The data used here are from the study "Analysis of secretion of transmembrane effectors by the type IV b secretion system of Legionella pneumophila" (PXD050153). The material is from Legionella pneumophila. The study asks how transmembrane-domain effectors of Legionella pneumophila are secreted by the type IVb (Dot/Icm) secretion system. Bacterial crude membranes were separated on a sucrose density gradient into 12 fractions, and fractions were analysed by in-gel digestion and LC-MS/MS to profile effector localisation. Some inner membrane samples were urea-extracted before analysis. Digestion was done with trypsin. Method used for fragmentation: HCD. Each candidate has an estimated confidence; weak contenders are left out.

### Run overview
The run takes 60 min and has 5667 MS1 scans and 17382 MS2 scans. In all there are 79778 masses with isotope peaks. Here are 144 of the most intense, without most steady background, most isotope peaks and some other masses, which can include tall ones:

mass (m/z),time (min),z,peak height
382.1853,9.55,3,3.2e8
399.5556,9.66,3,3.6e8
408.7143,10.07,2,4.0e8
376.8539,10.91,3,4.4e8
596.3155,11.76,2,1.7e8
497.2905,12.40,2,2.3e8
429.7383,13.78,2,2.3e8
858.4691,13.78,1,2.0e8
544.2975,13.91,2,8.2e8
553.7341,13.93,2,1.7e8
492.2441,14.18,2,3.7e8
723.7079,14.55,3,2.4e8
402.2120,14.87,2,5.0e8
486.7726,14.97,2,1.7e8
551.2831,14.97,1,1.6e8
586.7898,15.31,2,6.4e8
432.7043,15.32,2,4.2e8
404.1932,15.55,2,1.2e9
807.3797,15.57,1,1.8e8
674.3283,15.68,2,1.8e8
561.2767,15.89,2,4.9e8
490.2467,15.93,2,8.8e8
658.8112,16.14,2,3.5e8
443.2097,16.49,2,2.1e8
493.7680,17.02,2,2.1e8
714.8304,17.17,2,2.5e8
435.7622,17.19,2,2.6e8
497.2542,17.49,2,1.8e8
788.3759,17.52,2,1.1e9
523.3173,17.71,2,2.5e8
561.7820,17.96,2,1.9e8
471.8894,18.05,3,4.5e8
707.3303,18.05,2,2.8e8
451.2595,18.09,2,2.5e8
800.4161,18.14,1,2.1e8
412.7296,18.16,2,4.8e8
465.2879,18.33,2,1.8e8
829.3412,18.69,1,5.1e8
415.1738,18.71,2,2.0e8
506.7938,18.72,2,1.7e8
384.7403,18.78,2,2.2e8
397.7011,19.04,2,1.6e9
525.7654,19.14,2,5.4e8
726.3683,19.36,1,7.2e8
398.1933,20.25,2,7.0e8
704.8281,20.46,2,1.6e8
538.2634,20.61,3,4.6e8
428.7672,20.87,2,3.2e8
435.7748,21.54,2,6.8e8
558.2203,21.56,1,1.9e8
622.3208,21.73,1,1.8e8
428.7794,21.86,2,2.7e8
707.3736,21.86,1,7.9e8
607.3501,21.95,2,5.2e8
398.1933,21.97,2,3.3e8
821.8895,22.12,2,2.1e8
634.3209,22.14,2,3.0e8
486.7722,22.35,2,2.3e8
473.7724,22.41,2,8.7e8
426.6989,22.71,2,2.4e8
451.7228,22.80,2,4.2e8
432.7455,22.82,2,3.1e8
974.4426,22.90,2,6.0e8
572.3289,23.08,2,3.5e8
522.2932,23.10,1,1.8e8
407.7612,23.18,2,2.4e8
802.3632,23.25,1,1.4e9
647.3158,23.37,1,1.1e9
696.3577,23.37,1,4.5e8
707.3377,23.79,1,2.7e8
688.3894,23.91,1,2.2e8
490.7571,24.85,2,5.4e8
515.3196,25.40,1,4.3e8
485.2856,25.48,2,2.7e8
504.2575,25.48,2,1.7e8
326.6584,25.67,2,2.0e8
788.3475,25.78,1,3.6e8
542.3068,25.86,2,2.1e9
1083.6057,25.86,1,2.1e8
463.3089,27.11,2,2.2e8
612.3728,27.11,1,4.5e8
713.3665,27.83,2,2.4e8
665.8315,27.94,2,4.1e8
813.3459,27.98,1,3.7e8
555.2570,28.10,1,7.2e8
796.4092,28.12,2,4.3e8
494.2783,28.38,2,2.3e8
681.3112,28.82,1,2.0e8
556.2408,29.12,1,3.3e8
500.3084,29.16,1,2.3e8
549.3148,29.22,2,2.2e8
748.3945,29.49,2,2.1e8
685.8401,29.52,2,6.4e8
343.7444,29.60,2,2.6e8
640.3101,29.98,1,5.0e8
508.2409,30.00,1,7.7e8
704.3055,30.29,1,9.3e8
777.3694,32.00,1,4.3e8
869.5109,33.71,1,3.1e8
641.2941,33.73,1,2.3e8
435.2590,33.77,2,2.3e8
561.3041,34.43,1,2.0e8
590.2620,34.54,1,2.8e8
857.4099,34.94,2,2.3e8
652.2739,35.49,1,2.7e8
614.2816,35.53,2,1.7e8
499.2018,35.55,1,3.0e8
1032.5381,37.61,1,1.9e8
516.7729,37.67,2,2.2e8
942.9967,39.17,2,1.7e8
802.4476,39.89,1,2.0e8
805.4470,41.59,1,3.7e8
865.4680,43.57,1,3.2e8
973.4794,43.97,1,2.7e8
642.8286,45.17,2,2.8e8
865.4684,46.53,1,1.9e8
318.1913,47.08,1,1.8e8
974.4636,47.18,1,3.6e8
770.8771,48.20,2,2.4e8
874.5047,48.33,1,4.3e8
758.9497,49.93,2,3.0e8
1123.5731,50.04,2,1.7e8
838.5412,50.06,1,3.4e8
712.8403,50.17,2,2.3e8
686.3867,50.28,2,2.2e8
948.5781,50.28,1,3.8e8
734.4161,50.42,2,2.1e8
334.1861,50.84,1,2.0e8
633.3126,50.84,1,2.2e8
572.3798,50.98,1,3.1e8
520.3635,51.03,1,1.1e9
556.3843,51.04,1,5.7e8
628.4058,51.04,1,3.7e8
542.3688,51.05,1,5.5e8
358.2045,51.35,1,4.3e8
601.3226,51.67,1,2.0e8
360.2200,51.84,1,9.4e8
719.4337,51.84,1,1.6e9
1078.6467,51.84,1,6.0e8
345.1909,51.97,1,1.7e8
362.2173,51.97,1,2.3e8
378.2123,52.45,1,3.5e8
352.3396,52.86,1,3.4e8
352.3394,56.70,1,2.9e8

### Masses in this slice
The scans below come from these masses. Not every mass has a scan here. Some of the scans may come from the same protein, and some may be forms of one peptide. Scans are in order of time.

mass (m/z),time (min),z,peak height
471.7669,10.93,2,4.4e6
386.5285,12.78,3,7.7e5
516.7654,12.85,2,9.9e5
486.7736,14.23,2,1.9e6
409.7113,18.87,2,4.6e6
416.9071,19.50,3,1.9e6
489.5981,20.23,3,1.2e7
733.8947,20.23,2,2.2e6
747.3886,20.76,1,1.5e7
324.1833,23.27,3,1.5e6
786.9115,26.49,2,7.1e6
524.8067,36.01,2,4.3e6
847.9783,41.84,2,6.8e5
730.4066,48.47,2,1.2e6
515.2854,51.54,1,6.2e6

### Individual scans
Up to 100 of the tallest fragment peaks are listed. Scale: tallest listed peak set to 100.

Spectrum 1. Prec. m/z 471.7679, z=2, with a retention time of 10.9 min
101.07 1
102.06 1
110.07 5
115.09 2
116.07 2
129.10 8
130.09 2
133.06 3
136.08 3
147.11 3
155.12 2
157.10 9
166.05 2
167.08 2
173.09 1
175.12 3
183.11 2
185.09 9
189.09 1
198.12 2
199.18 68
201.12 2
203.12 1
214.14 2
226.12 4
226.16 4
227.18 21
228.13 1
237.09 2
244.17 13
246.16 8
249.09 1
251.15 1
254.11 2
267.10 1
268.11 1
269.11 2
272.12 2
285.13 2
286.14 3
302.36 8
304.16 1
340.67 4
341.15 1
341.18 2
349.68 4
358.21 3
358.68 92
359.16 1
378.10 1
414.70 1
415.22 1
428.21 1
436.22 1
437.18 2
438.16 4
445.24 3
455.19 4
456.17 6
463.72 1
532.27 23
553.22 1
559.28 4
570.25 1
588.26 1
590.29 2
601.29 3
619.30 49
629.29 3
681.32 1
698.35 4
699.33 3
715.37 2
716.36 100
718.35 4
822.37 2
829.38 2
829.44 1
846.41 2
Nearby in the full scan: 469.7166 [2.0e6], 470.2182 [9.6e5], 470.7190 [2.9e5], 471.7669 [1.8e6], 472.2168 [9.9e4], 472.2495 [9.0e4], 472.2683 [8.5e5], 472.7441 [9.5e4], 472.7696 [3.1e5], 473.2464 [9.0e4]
Possible peptides:
#1 ILPSSSNPK (confidence 99%)
Labelled peaks: 147.11 is y1 +K, 244.17 is y2 +P, 358.21 is y3 +N, 445.24 is y4 +S, 532.27 is y5 +S, 619.30 is y6 +S, 716.36 is y7 +P, 358.68 is y7^2, 829.44 is y8 +L, 415.22 is y8^2, 227.18 is b2 +IL, 129.10 is y1-H2O, 130.09 is y1-NH3, 226.16 is y2-H2O, 341.18 is y3-NH3, 428.21 is y4-NH3, 601.29 is y6-H2O, 698.35 is y7-H2O, 699.33 is y7-NH3, 349.68 is y7-H2O^2, 199.18 is a2, 157.10 is internal PS-CO, 167.08 is internal PS-H2O, 185.09 is internal PS, 254.11 is internal PSS-H2O, 272.12 is internal PSS, 359.16 is internal PSSS, 570.25 is internal PSSSNP

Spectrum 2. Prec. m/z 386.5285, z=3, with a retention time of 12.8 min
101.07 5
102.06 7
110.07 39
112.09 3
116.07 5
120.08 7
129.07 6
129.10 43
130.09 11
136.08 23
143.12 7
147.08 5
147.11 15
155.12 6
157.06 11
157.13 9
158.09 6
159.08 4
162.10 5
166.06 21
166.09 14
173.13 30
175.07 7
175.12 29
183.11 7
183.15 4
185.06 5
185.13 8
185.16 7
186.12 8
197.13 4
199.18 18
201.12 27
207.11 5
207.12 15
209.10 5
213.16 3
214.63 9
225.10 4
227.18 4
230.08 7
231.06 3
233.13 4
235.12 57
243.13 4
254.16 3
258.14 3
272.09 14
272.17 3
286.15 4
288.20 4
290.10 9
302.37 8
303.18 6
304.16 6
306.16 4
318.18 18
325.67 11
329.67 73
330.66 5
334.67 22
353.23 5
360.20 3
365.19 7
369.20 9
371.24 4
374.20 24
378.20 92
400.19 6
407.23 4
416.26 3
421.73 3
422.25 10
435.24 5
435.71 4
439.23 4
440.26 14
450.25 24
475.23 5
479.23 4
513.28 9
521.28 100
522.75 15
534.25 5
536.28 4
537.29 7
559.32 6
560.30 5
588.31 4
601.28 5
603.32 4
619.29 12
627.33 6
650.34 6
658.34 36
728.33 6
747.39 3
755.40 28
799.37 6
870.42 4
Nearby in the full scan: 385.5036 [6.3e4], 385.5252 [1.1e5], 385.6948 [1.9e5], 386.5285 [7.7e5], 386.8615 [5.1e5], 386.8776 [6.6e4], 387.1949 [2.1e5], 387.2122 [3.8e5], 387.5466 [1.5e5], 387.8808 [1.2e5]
Possible peptides:
#1 ISSDPHAFQR (confidence 99%)
Labelled peaks: 175.12 is y1 +R, 303.18 is y2 +Q, 450.25 is y3 +F, 521.28 is y4 +A, 658.34 is y5 +H, 329.67 is y5^2, 755.40 is y6 +P, 378.20 is y6^2, 870.42 is y7 +D, 435.71 is y7^2, 479.23 is y8^2 +S, 522.75 is y9^2 +S, 201.12 is b2 +IS, 158.09 is y1-NH3, 286.15 is y2-NH3, 183.11 is b2-H2O, 173.13 is a2, 147.08 is internal SS-CO, 157.06 is internal SS-H2O, 175.07 is internal SS, 207.12 is internal PH-CO, 209.10 is internal HA, 235.12 is internal PH, 272.09 is internal SSD-H2O, 290.10 is internal SSD, 306.16 is internal PHA, 101.07 is Q immonium, 110.07 is H immonium, 112.09 is R-NH3 immonium, 120.08 is F immonium

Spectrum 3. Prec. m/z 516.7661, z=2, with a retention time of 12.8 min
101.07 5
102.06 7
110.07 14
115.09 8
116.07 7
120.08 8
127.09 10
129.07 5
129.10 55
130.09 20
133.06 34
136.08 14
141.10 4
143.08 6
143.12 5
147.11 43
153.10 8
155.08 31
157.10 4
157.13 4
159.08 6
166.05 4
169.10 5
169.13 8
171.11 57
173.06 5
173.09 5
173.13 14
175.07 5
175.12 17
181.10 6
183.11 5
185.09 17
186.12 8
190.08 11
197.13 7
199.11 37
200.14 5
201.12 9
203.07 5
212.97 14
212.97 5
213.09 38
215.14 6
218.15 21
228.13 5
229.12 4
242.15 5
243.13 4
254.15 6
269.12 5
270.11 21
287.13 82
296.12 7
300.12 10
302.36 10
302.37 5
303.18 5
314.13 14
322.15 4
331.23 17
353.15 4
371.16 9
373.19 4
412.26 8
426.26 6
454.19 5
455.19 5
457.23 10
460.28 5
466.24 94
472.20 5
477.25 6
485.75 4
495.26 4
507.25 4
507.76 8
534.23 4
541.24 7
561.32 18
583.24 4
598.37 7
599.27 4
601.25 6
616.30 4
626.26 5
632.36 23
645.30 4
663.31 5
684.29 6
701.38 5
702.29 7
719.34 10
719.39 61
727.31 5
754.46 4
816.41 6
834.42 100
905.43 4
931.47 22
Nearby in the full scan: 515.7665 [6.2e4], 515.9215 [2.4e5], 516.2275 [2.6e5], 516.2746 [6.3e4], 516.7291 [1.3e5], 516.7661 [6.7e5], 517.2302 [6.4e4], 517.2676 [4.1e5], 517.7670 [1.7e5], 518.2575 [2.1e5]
Possible peptides:
#1 TPDSATELAK (confidence 99%)
Labelled peaks: 147.11 is y1 +K, 218.15 is y2 +A, 331.23 is y3 +L, 460.28 is y4 +E, 561.32 is y5 +T, 632.36 is y6 +A, 719.39 is y7 +S, 834.42 is y8 +D, 931.47 is y9 +P, 466.24 is y9^2, 199.11 is b2 +TP, 314.13 is b3 +D, 472.20 is b5 +SA, 702.29 is b7 +TE, 129.10 is y1-H2O, 130.09 is y1-NH3, 200.14 is y2-H2O, 201.12 is y2-NH3, 701.38 is y7-H2O, 816.41 is y8-H2O, 457.23 is y9-H2O^2, 181.10 is b2-H2O, 296.12 is b3-H2O, 454.19 is b5-H2O, 684.29 is b7-H2O, 171.11 is a2, 507.76 is precursor-H2O^2, 155.08 is internal AT-H2O, 159.08 is internal SA, 173.09 is internal AT, 175.07 is internal DS-CO, 185.09 is internal PD-CO, 203.07 is internal DS, 213.09 is internal PD, 215.14 is internal EL-CO, 243.13 is internal EL, 300.12 is internal PDS, 371.16 is internal PDSA, 601.25 is internal PDSATE, 102.06 is E immonium

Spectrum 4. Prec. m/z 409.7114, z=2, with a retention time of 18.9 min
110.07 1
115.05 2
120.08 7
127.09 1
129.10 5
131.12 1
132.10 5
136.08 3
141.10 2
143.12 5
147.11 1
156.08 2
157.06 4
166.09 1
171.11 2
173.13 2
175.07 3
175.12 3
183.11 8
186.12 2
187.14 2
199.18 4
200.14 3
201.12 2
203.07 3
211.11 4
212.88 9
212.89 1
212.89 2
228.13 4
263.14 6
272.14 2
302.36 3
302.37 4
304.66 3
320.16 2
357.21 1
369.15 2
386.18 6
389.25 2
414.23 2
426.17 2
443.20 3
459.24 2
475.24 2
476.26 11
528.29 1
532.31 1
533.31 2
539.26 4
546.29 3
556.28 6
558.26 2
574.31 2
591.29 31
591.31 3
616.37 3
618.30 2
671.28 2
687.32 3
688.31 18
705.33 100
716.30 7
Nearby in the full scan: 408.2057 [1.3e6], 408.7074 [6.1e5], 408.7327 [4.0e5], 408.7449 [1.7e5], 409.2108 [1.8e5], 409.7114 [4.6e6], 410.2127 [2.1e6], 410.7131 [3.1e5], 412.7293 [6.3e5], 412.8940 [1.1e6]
Possible peptides:
#1 INDRGPF (confidence 99%)
Labelled peaks: 166.09 is y1 +F, 263.14 is y2 +P, 320.16 is y3 +G, 476.26 is y4 +R, 591.29 is y5 +D, 705.33 is y6 +N, 228.13 is b2 +IN, 556.28 is b5 +DRG, 459.24 is y4-NH3, 687.32 is y6-H2O, 688.31 is y6-NH3, 211.11 is b2-NH3, 539.26 is b5-NH3, 200.14 is a2, 528.29 is a5, 272.14 is internal DR, 386.18 is internal NDR, 443.20 is internal NDRG, 120.08 is F immonium

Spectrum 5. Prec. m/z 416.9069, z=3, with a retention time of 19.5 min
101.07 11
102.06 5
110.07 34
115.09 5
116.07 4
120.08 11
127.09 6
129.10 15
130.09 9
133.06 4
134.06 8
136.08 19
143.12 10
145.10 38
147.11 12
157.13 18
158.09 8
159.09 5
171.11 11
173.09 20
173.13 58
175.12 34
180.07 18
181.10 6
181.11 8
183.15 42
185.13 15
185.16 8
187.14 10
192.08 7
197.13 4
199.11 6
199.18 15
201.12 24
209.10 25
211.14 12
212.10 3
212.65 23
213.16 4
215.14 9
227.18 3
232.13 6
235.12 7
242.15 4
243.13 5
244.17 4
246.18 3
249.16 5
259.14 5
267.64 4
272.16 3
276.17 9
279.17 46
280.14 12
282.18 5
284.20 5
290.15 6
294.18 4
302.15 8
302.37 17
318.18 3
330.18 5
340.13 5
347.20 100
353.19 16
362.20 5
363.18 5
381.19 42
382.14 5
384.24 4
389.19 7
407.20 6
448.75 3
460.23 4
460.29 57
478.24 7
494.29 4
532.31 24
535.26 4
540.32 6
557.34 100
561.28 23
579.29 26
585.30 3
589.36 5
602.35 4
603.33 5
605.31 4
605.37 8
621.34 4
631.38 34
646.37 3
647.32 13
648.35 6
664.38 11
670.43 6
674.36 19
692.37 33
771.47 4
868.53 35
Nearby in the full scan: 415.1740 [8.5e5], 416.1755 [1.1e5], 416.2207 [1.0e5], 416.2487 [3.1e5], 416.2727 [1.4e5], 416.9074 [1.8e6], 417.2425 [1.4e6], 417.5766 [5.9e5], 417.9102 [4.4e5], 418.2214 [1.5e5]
Possible peptides:
#1 TAAHPTLPIATR (confidence 99%)
Labelled peaks: 175.12 is y1 +R, 276.17 is y2 +T, 347.20 is y3 +A, 460.29 is y4 +I, 557.34 is y5 +P, 279.17 is y5^2, 670.43 is y6 +L, 771.47 is y7 +T, 868.53 is y8 +P, 173.09 is b2 +TA, 381.19 is b4 +AH, 478.24 is b5 +P, 579.29 is b6 +T, 290.15 is b6^2, 692.37 is b7 +L, 158.09 is y1-NH3, 259.14 is y2-NH3, 330.18 is y3-NH3, 540.32 is y5-NH3, 494.29 is y9-H2O^2, 363.18 is b4-H2O, 460.23 is b5-H2O, 561.28 is b6-H2O, 674.36 is b7-H2O, 145.10 is a2, 353.19 is a4, 664.38 is a7, 157.13 is internal IA-CO, 171.11 is internal PT-CO, 181.10 is internal PT-H2O, 181.11 is internal AH-CO, 183.15 is internal LP-CO, 185.13 is internal IA, 187.14 is internal TL-CO, 197.13 is internal TL-H2O, 199.11 is internal PT, 209.10 is internal AH, 211.14 is internal LP, 215.14 is internal TL, 235.12 is internal HP, 280.14 is internal AAH, 282.18 is internal PIA, 407.20 is internal AHPT, 110.07 is H immonium

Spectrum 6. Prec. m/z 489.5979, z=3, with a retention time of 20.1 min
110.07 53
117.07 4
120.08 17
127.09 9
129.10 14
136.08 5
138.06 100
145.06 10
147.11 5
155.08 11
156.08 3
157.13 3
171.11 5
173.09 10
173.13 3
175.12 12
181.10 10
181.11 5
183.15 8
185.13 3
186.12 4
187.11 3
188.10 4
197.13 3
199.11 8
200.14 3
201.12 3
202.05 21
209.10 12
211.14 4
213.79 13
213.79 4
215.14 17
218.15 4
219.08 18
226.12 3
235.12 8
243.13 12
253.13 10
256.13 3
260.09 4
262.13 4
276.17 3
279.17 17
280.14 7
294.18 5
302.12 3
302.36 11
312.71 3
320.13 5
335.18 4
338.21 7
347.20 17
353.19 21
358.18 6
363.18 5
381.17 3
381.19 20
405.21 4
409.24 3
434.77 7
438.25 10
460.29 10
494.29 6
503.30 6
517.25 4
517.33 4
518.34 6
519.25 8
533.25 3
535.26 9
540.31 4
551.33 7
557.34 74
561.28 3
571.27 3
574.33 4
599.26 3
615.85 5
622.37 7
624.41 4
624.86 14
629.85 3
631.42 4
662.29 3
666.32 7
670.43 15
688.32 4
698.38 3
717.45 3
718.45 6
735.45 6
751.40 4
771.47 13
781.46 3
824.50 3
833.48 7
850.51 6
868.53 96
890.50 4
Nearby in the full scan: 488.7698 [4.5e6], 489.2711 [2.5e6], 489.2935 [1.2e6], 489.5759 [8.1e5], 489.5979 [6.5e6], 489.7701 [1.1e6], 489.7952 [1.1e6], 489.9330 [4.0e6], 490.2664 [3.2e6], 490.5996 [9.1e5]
Compared with scan 5, this peptide measures about 218.07 Da heavier. Recurring here: scan 5's y2, y3, y4, y5, y5^2, y6, y7 and y8. Shifted by that mass: that scan's b4 to 599.26 (b6 here).
Possible peptides:
#1 AM(ox)TAAHPTLPIATR (confidence 99%)
Labelled peaks: 175.12 is y1 +R, 276.17 is y2 +T, 347.20 is y3 +A, 460.29 is y4 +I, 557.34 is y5 +P, 279.17 is y5^2, 670.43 is y6 +L, 771.47 is y7 +T, 868.53 is y8 +P, 434.77 is y8^2, 503.30 is y9^2 +H, 574.33 is y11^2 +AA, 624.86 is y12^2 +T, 698.38 is y13^2 +M(ox), 219.08 is b2 +AM(ox), 320.13 is b3 +T, 599.26 is b6 +AAH, 540.31 is y5-NH3, 850.51 is y8-H2O, 494.29 is y9-H2O^2, 615.85 is y12-H2O^2, 155.08 is b2-CH4SO, 256.13 is b3-CH4SO, 302.12 is b3-H2O, 535.26 is b6-CH4SO, 571.27 is a6, 280.14 is internal AAH, 381.19 is internal TAAH, 409.24 is internal PTLP, 110.07 is H immonium

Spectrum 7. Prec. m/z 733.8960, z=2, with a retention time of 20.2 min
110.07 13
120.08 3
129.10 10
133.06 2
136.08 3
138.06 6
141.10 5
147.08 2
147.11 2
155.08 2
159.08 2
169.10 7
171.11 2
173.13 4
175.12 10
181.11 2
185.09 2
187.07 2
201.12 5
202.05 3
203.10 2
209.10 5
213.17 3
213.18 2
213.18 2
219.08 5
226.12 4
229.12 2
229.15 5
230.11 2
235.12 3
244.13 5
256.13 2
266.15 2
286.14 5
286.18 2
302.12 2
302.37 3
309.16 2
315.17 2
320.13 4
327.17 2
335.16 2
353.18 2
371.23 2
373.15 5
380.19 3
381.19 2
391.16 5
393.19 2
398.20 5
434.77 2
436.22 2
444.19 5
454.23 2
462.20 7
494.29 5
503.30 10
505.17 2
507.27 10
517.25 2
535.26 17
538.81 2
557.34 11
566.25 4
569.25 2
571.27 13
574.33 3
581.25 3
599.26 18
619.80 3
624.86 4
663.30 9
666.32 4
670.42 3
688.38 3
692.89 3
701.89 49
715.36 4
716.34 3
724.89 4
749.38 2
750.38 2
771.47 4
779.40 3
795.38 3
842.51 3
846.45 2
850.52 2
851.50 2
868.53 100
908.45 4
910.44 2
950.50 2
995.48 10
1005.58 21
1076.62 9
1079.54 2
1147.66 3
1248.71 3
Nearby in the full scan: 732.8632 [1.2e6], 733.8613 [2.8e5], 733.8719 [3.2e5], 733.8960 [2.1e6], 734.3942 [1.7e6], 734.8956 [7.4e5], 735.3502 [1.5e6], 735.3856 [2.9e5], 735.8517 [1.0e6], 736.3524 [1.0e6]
The same neutral mass as scan 6, in a different charge state and at about the same time. The peaks in common include that scan's y5, y6, y7, y8, y8^2, y9^2, y11^2 and y12^2.
Possible peptides:
#1 AM(ox)TAAHPTLPIATR (confidence 99%)
Labelled peaks: 175.12 is y1 +R, 557.34 is y5, 670.42 is y6 +L, 771.47 is y7 +T, 868.53 is y8 +P, 434.77 is y8^2, 1005.58 is y9 +H, 503.30 is y9^2, 1076.62 is y10 +A, 538.81 is y10^2, 1147.66 is y11 +A, 574.33 is y11^2, 1248.71 is y12 +T, 624.86 is y12^2, 219.08 is b2 +AM(ox), 320.13 is b3 +T, 391.16 is b4 +A, 462.20 is b5 +A, 599.26 is b6 +H, 910.44 is b9 +PTL, 850.52 is y8-H2O, 851.50 is y8-NH3, 494.29 is y9-H2O^2, 155.08 is b2-CH4SO, 256.13 is b3-CH4SO, 302.12 is b3-H2O, 327.17 is b4-CH4SO, 373.15 is b4-H2O, 398.20 is b5-CH4SO, 444.19 is b5-H2O, 535.26 is b6-CH4SO, 581.25 is b6-H2O, 846.45 is b9-CH4SO, 571.27 is a6, 701.89 is precursor-CH4SO^2, 724.89 is precursor-H2O^2, 181.11 is internal AH-CO, 209.10 is internal AH, 226.12 is internal TAA-H2O, 235.12 is internal HP, 244.13 is internal TAA, 286.18 is internal IAT, 381.19 is internal TAAH, 110.07 is H immonium

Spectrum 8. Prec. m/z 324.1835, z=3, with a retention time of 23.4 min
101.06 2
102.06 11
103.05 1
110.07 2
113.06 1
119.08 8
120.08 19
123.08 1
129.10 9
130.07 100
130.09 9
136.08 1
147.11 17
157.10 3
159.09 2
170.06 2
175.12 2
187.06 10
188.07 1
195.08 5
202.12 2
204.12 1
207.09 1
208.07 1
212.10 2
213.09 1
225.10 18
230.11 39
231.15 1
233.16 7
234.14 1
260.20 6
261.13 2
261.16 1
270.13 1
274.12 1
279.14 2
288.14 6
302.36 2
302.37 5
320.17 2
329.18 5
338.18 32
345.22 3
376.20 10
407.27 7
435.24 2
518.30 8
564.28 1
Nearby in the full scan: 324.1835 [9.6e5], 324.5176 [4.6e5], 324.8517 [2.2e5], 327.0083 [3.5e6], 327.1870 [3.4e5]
Possible peptides:
#1 SHLPEFIK (confidence 99%)
Labelled peaks: 147.11 is y1 +K, 260.20 is y2 +I, 407.27 is y3 +F, 225.10 is b2 +SH, 338.18 is b3 +L, 435.24 is b4 +P, 564.28 is b5 +E, 129.10 is y1-H2O, 130.09 is y1-NH3, 518.30 is y4-H2O, 207.09 is b2-H2O, 320.17 is b3-H2O, 102.06 is E immonium, 110.07 is H immonium, 120.08 is F immonium

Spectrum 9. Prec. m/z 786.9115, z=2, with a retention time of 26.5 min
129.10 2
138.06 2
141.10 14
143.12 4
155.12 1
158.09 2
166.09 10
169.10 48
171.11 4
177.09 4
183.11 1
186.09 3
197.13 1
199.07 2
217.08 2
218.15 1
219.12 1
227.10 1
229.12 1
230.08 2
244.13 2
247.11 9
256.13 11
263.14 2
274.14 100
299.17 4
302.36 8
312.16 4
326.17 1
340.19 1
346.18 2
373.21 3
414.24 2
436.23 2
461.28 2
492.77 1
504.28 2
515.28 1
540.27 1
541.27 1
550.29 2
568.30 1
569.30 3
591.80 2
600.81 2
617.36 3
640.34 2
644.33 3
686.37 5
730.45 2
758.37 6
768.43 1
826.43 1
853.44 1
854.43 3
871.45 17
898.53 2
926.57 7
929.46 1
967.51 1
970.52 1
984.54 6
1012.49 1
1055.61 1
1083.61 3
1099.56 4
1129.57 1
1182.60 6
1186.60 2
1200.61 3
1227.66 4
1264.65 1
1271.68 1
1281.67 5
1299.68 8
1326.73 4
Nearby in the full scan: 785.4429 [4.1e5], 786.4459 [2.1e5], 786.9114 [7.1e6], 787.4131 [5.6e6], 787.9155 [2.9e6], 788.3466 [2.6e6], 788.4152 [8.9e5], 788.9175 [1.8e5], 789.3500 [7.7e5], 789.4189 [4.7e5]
Possible peptides:
#1 AVDKTENIIDTVPAS (confidence 99%)
Labelled peaks: 177.09 is y2 +AS, 274.14 is y3 +P, 373.21 is y4 +V, 171.11 is b2 +AV, 414.24 is b4 +DK, 515.28 is b5 +T, 644.33 is b6 +E, 758.37 is b7 +N, 871.45 is b8 +I, 436.23 is b8^2, 984.54 is b9 +I, 492.77 is b9^2, 1099.56 is b10 +D, 550.29 is b10^2, 1200.61 is b11 +T, 600.81 is b11^2, 1299.68 is b12 +V, 256.13 is y3-H2O, 853.44 is b8-H2O, 854.43 is b8-NH3, 967.51 is b9-NH3, 1182.60 is b11-H2O, 591.80 is b11-H2O^2, 1281.67 is b12-H2O, 143.12 is a2, 1271.68 is a12, 141.10 is internal PA-CO, 169.10 is internal PA, 197.13 is internal VP, 199.07 is internal DT-H2O, 217.08 is internal DT, 229.12 is internal ID, 244.13 is internal DK

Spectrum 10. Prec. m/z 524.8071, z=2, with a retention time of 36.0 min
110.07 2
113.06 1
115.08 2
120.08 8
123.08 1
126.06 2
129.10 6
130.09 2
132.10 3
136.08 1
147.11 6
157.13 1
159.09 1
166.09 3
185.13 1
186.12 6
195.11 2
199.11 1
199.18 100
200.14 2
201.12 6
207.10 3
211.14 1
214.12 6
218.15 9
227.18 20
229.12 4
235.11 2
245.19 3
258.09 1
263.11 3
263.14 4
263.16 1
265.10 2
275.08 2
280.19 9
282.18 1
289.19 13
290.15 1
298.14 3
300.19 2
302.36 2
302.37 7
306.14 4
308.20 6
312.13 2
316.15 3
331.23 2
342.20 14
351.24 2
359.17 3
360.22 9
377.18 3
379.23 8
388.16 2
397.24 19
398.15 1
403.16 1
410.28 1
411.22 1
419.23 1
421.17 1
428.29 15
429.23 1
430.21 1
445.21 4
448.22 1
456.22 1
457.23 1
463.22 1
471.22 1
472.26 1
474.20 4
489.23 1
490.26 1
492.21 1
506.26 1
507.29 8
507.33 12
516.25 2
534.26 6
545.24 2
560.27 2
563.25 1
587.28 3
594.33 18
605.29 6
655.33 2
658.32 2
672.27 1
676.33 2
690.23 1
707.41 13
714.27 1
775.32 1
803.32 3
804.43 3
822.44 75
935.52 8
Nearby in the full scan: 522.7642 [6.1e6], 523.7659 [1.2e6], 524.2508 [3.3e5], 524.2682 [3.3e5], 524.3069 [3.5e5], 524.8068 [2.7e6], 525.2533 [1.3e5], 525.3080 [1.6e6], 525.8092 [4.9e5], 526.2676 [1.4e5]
Possible peptides:
#1 LIDLSFAAAK (confidence 99%)
Labelled peaks: 147.11 is y1 +K, 218.15 is y2 +A, 289.19 is y3 +A, 360.22 is y4 +A, 507.29 is y5 +F, 594.33 is y6 +S, 707.41 is y7 +L, 822.44 is y8 +D, 935.52 is y9 +I, 227.18 is b2 +LI, 342.20 is b3 +D, 129.10 is y1-H2O, 130.09 is y1-NH3, 200.14 is y2-H2O, 201.12 is y2-NH3, 490.26 is y5-NH3, 804.43 is y8-H2O, 199.18 is a2, 214.12 is internal AAA, 229.12 is internal ID, 235.11 is internal SF, 290.15 is internal FAA, 298.14 is internal DLS-H2O, 306.14 is internal SFA, 316.15 is internal DLS, 377.18 is internal SFAA, 419.23 is internal LSFA, 429.23 is internal IDLS, 463.22 is internal DLSF, 120.08 is F immonium

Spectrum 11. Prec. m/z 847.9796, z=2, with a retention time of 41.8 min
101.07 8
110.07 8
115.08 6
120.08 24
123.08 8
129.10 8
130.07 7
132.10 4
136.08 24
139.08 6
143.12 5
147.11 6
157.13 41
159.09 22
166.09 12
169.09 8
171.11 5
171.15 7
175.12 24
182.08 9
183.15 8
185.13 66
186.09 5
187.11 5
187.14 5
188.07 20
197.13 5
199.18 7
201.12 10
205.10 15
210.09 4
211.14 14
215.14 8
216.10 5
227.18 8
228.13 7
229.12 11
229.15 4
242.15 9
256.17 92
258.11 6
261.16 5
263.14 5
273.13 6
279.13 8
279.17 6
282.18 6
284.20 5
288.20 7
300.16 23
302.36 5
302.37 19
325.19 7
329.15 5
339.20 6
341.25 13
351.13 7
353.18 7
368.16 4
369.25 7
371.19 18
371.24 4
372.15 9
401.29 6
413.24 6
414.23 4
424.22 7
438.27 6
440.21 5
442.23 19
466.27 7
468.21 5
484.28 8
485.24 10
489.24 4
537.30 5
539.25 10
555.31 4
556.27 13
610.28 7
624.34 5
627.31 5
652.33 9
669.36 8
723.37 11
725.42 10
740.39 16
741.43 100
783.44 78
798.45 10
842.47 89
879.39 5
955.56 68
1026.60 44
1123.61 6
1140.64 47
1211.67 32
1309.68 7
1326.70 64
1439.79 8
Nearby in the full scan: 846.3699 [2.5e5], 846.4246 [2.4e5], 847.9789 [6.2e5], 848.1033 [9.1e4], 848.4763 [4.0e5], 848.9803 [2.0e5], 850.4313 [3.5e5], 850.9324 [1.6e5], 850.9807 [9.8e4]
Possible peptides:
#1 ALAIDANALTPNELIR (confidence 99%)
Labelled peaks: 175.12 is y1 +R, 288.20 is y2 +I, 401.29 is y3 +L, 741.43 is y6 +PNE, 842.47 is y7 +T, 955.56 is y8 +L, 1026.60 is y9 +A, 1140.64 is y10 +N, 1211.67 is y11 +A, 1326.70 is y12 +D, 1439.79 is y13 +I, 185.13 is b2 +AL, 256.17 is b3 +A, 369.25 is b4 +I, 484.28 is b5 +D, 555.31 is b6 +A, 669.36 is b7 +N, 740.39 is b8 +A, 1123.61 is y10-NH3, 1309.68 is y12-NH3, 466.27 is b5-H2O, 537.30 is b6-H2O, 652.33 is b7-NH3, 723.37 is b8-NH3, 157.13 is a2, 341.25 is a4, 186.09 is internal AN, 187.14 is internal LT-CO, 197.13 is internal LT-H2O, 199.18 is internal LI-CO, 201.12 is internal ID-CO, 215.14 is internal LT, 227.18 is internal LI, 229.12 is internal ID, 300.16 is internal AID, 371.19 is internal AIDA, 372.15 is internal DANA, 413.24 is internal LAID

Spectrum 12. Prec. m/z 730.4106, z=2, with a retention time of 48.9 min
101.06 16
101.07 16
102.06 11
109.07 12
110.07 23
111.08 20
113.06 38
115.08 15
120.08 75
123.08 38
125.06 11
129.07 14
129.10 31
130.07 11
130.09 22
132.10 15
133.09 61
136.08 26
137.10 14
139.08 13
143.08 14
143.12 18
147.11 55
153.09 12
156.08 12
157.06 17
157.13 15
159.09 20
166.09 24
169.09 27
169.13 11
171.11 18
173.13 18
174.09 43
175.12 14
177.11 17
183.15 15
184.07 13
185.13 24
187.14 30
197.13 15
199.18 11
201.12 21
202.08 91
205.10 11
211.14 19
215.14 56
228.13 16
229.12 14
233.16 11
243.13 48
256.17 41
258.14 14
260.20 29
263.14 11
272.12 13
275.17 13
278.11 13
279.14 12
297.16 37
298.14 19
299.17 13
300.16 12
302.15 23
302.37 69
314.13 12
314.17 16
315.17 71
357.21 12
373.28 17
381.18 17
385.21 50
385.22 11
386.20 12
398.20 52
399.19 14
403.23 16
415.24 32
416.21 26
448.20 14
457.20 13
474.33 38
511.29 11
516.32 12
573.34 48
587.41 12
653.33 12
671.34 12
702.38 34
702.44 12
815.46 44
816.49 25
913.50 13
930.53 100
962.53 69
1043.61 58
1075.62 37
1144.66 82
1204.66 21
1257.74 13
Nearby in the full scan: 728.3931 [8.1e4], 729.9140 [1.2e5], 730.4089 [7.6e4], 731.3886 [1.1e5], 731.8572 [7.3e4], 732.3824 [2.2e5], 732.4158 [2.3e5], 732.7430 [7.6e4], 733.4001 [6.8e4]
Possible peptides:
#1 AAIEIFLEGLQQK (confidence 85%)
#2 AAIELFLEGLQQK (confidence 10%)
Leucine and isoleucine cannot be told apart here.
Labelled peaks (best match): 147.11 is y1 +K, 275.17 is y2 +Q, 403.23 is y3 +Q, 516.32 is y4 +L, 573.34 is y5 +G, 702.38 is y6 +E, 815.46 is y7 +L, 962.53 is y8 +F, 1075.62 is y9 +I, 1204.66 is y10 +E, 143.08 is b2 +AA, 256.17 is b3 +I, 385.21 is b4 +E, 129.10 is y1-H2O, 130.09 is y1-NH3, 258.14 is y2-NH3, 385.22 is y3-H2O, 386.20 is y3-NH3, 357.21 is a4, 299.17 is internal GLQ, 300.16 is internal LEG, 314.17 is internal AIE, 101.07 is Q immonium, 102.06 is E immonium, 120.08 is F immonium

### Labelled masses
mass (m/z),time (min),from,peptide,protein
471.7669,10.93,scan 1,ILPSSSNPK,cydB
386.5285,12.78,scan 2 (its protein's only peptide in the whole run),ISSDPHAFQR,Dot/Icm T4SS effector (A0A378KF35) (rests on one peptide)
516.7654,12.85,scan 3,TPDSATELAK,lem9
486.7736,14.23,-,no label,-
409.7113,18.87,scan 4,INDRGPF,Endolytic peptidoglycan transglycosylase RlpA (A0A128X648)
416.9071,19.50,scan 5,TAAHPTLPIATR,Endolytic peptidoglycan transglycosylase RlpA (A0A128X648)
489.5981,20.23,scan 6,AM(ox)TAAHPTLPIATR,Endolytic peptidoglycan transglycosylase RlpA (A0A128X648)
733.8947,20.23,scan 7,AM(ox)TAAHPTLPIATR,Endolytic peptidoglycan transglycosylase RlpA (A0A128X648)
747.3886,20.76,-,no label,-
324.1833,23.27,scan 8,SHLPEFIK,CvpA family protein (A0AAN5PHC4)
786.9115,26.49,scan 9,AVDKTENIIDTVPAS,CvpA family protein (A0AAN5PHC4)
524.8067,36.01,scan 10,LIDLSFAAAK,Endolytic peptidoglycan transglycosylase RlpA (A0A128X648)
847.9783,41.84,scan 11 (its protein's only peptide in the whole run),ALAIDANALTPNELIR,NAD-glutamate dehydrogenase (A0AAN5PHG6) (rests on one peptide)
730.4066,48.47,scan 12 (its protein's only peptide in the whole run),AAIEIFLEGLQQK,SDR family NAD(P)-dependent oxidoreductase (A0AAN5T8V9) (rests on one peptide)
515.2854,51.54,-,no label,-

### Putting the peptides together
- Scans 4, 5, 6, 7 and 10: 4 peptides of Endolytic peptidoglycan transglycosylase RlpA (rlpA_2, A0A128X648). These scans cover residues 96-109, 125-131 and 136-145 of its 160 residues.
- Scans 8 and 9: 2 peptides of CvpA family protein (JBJ86_01945, A0AAN5PHC4). These scans cover residues 152-159 and 163-177 of its 177 residues.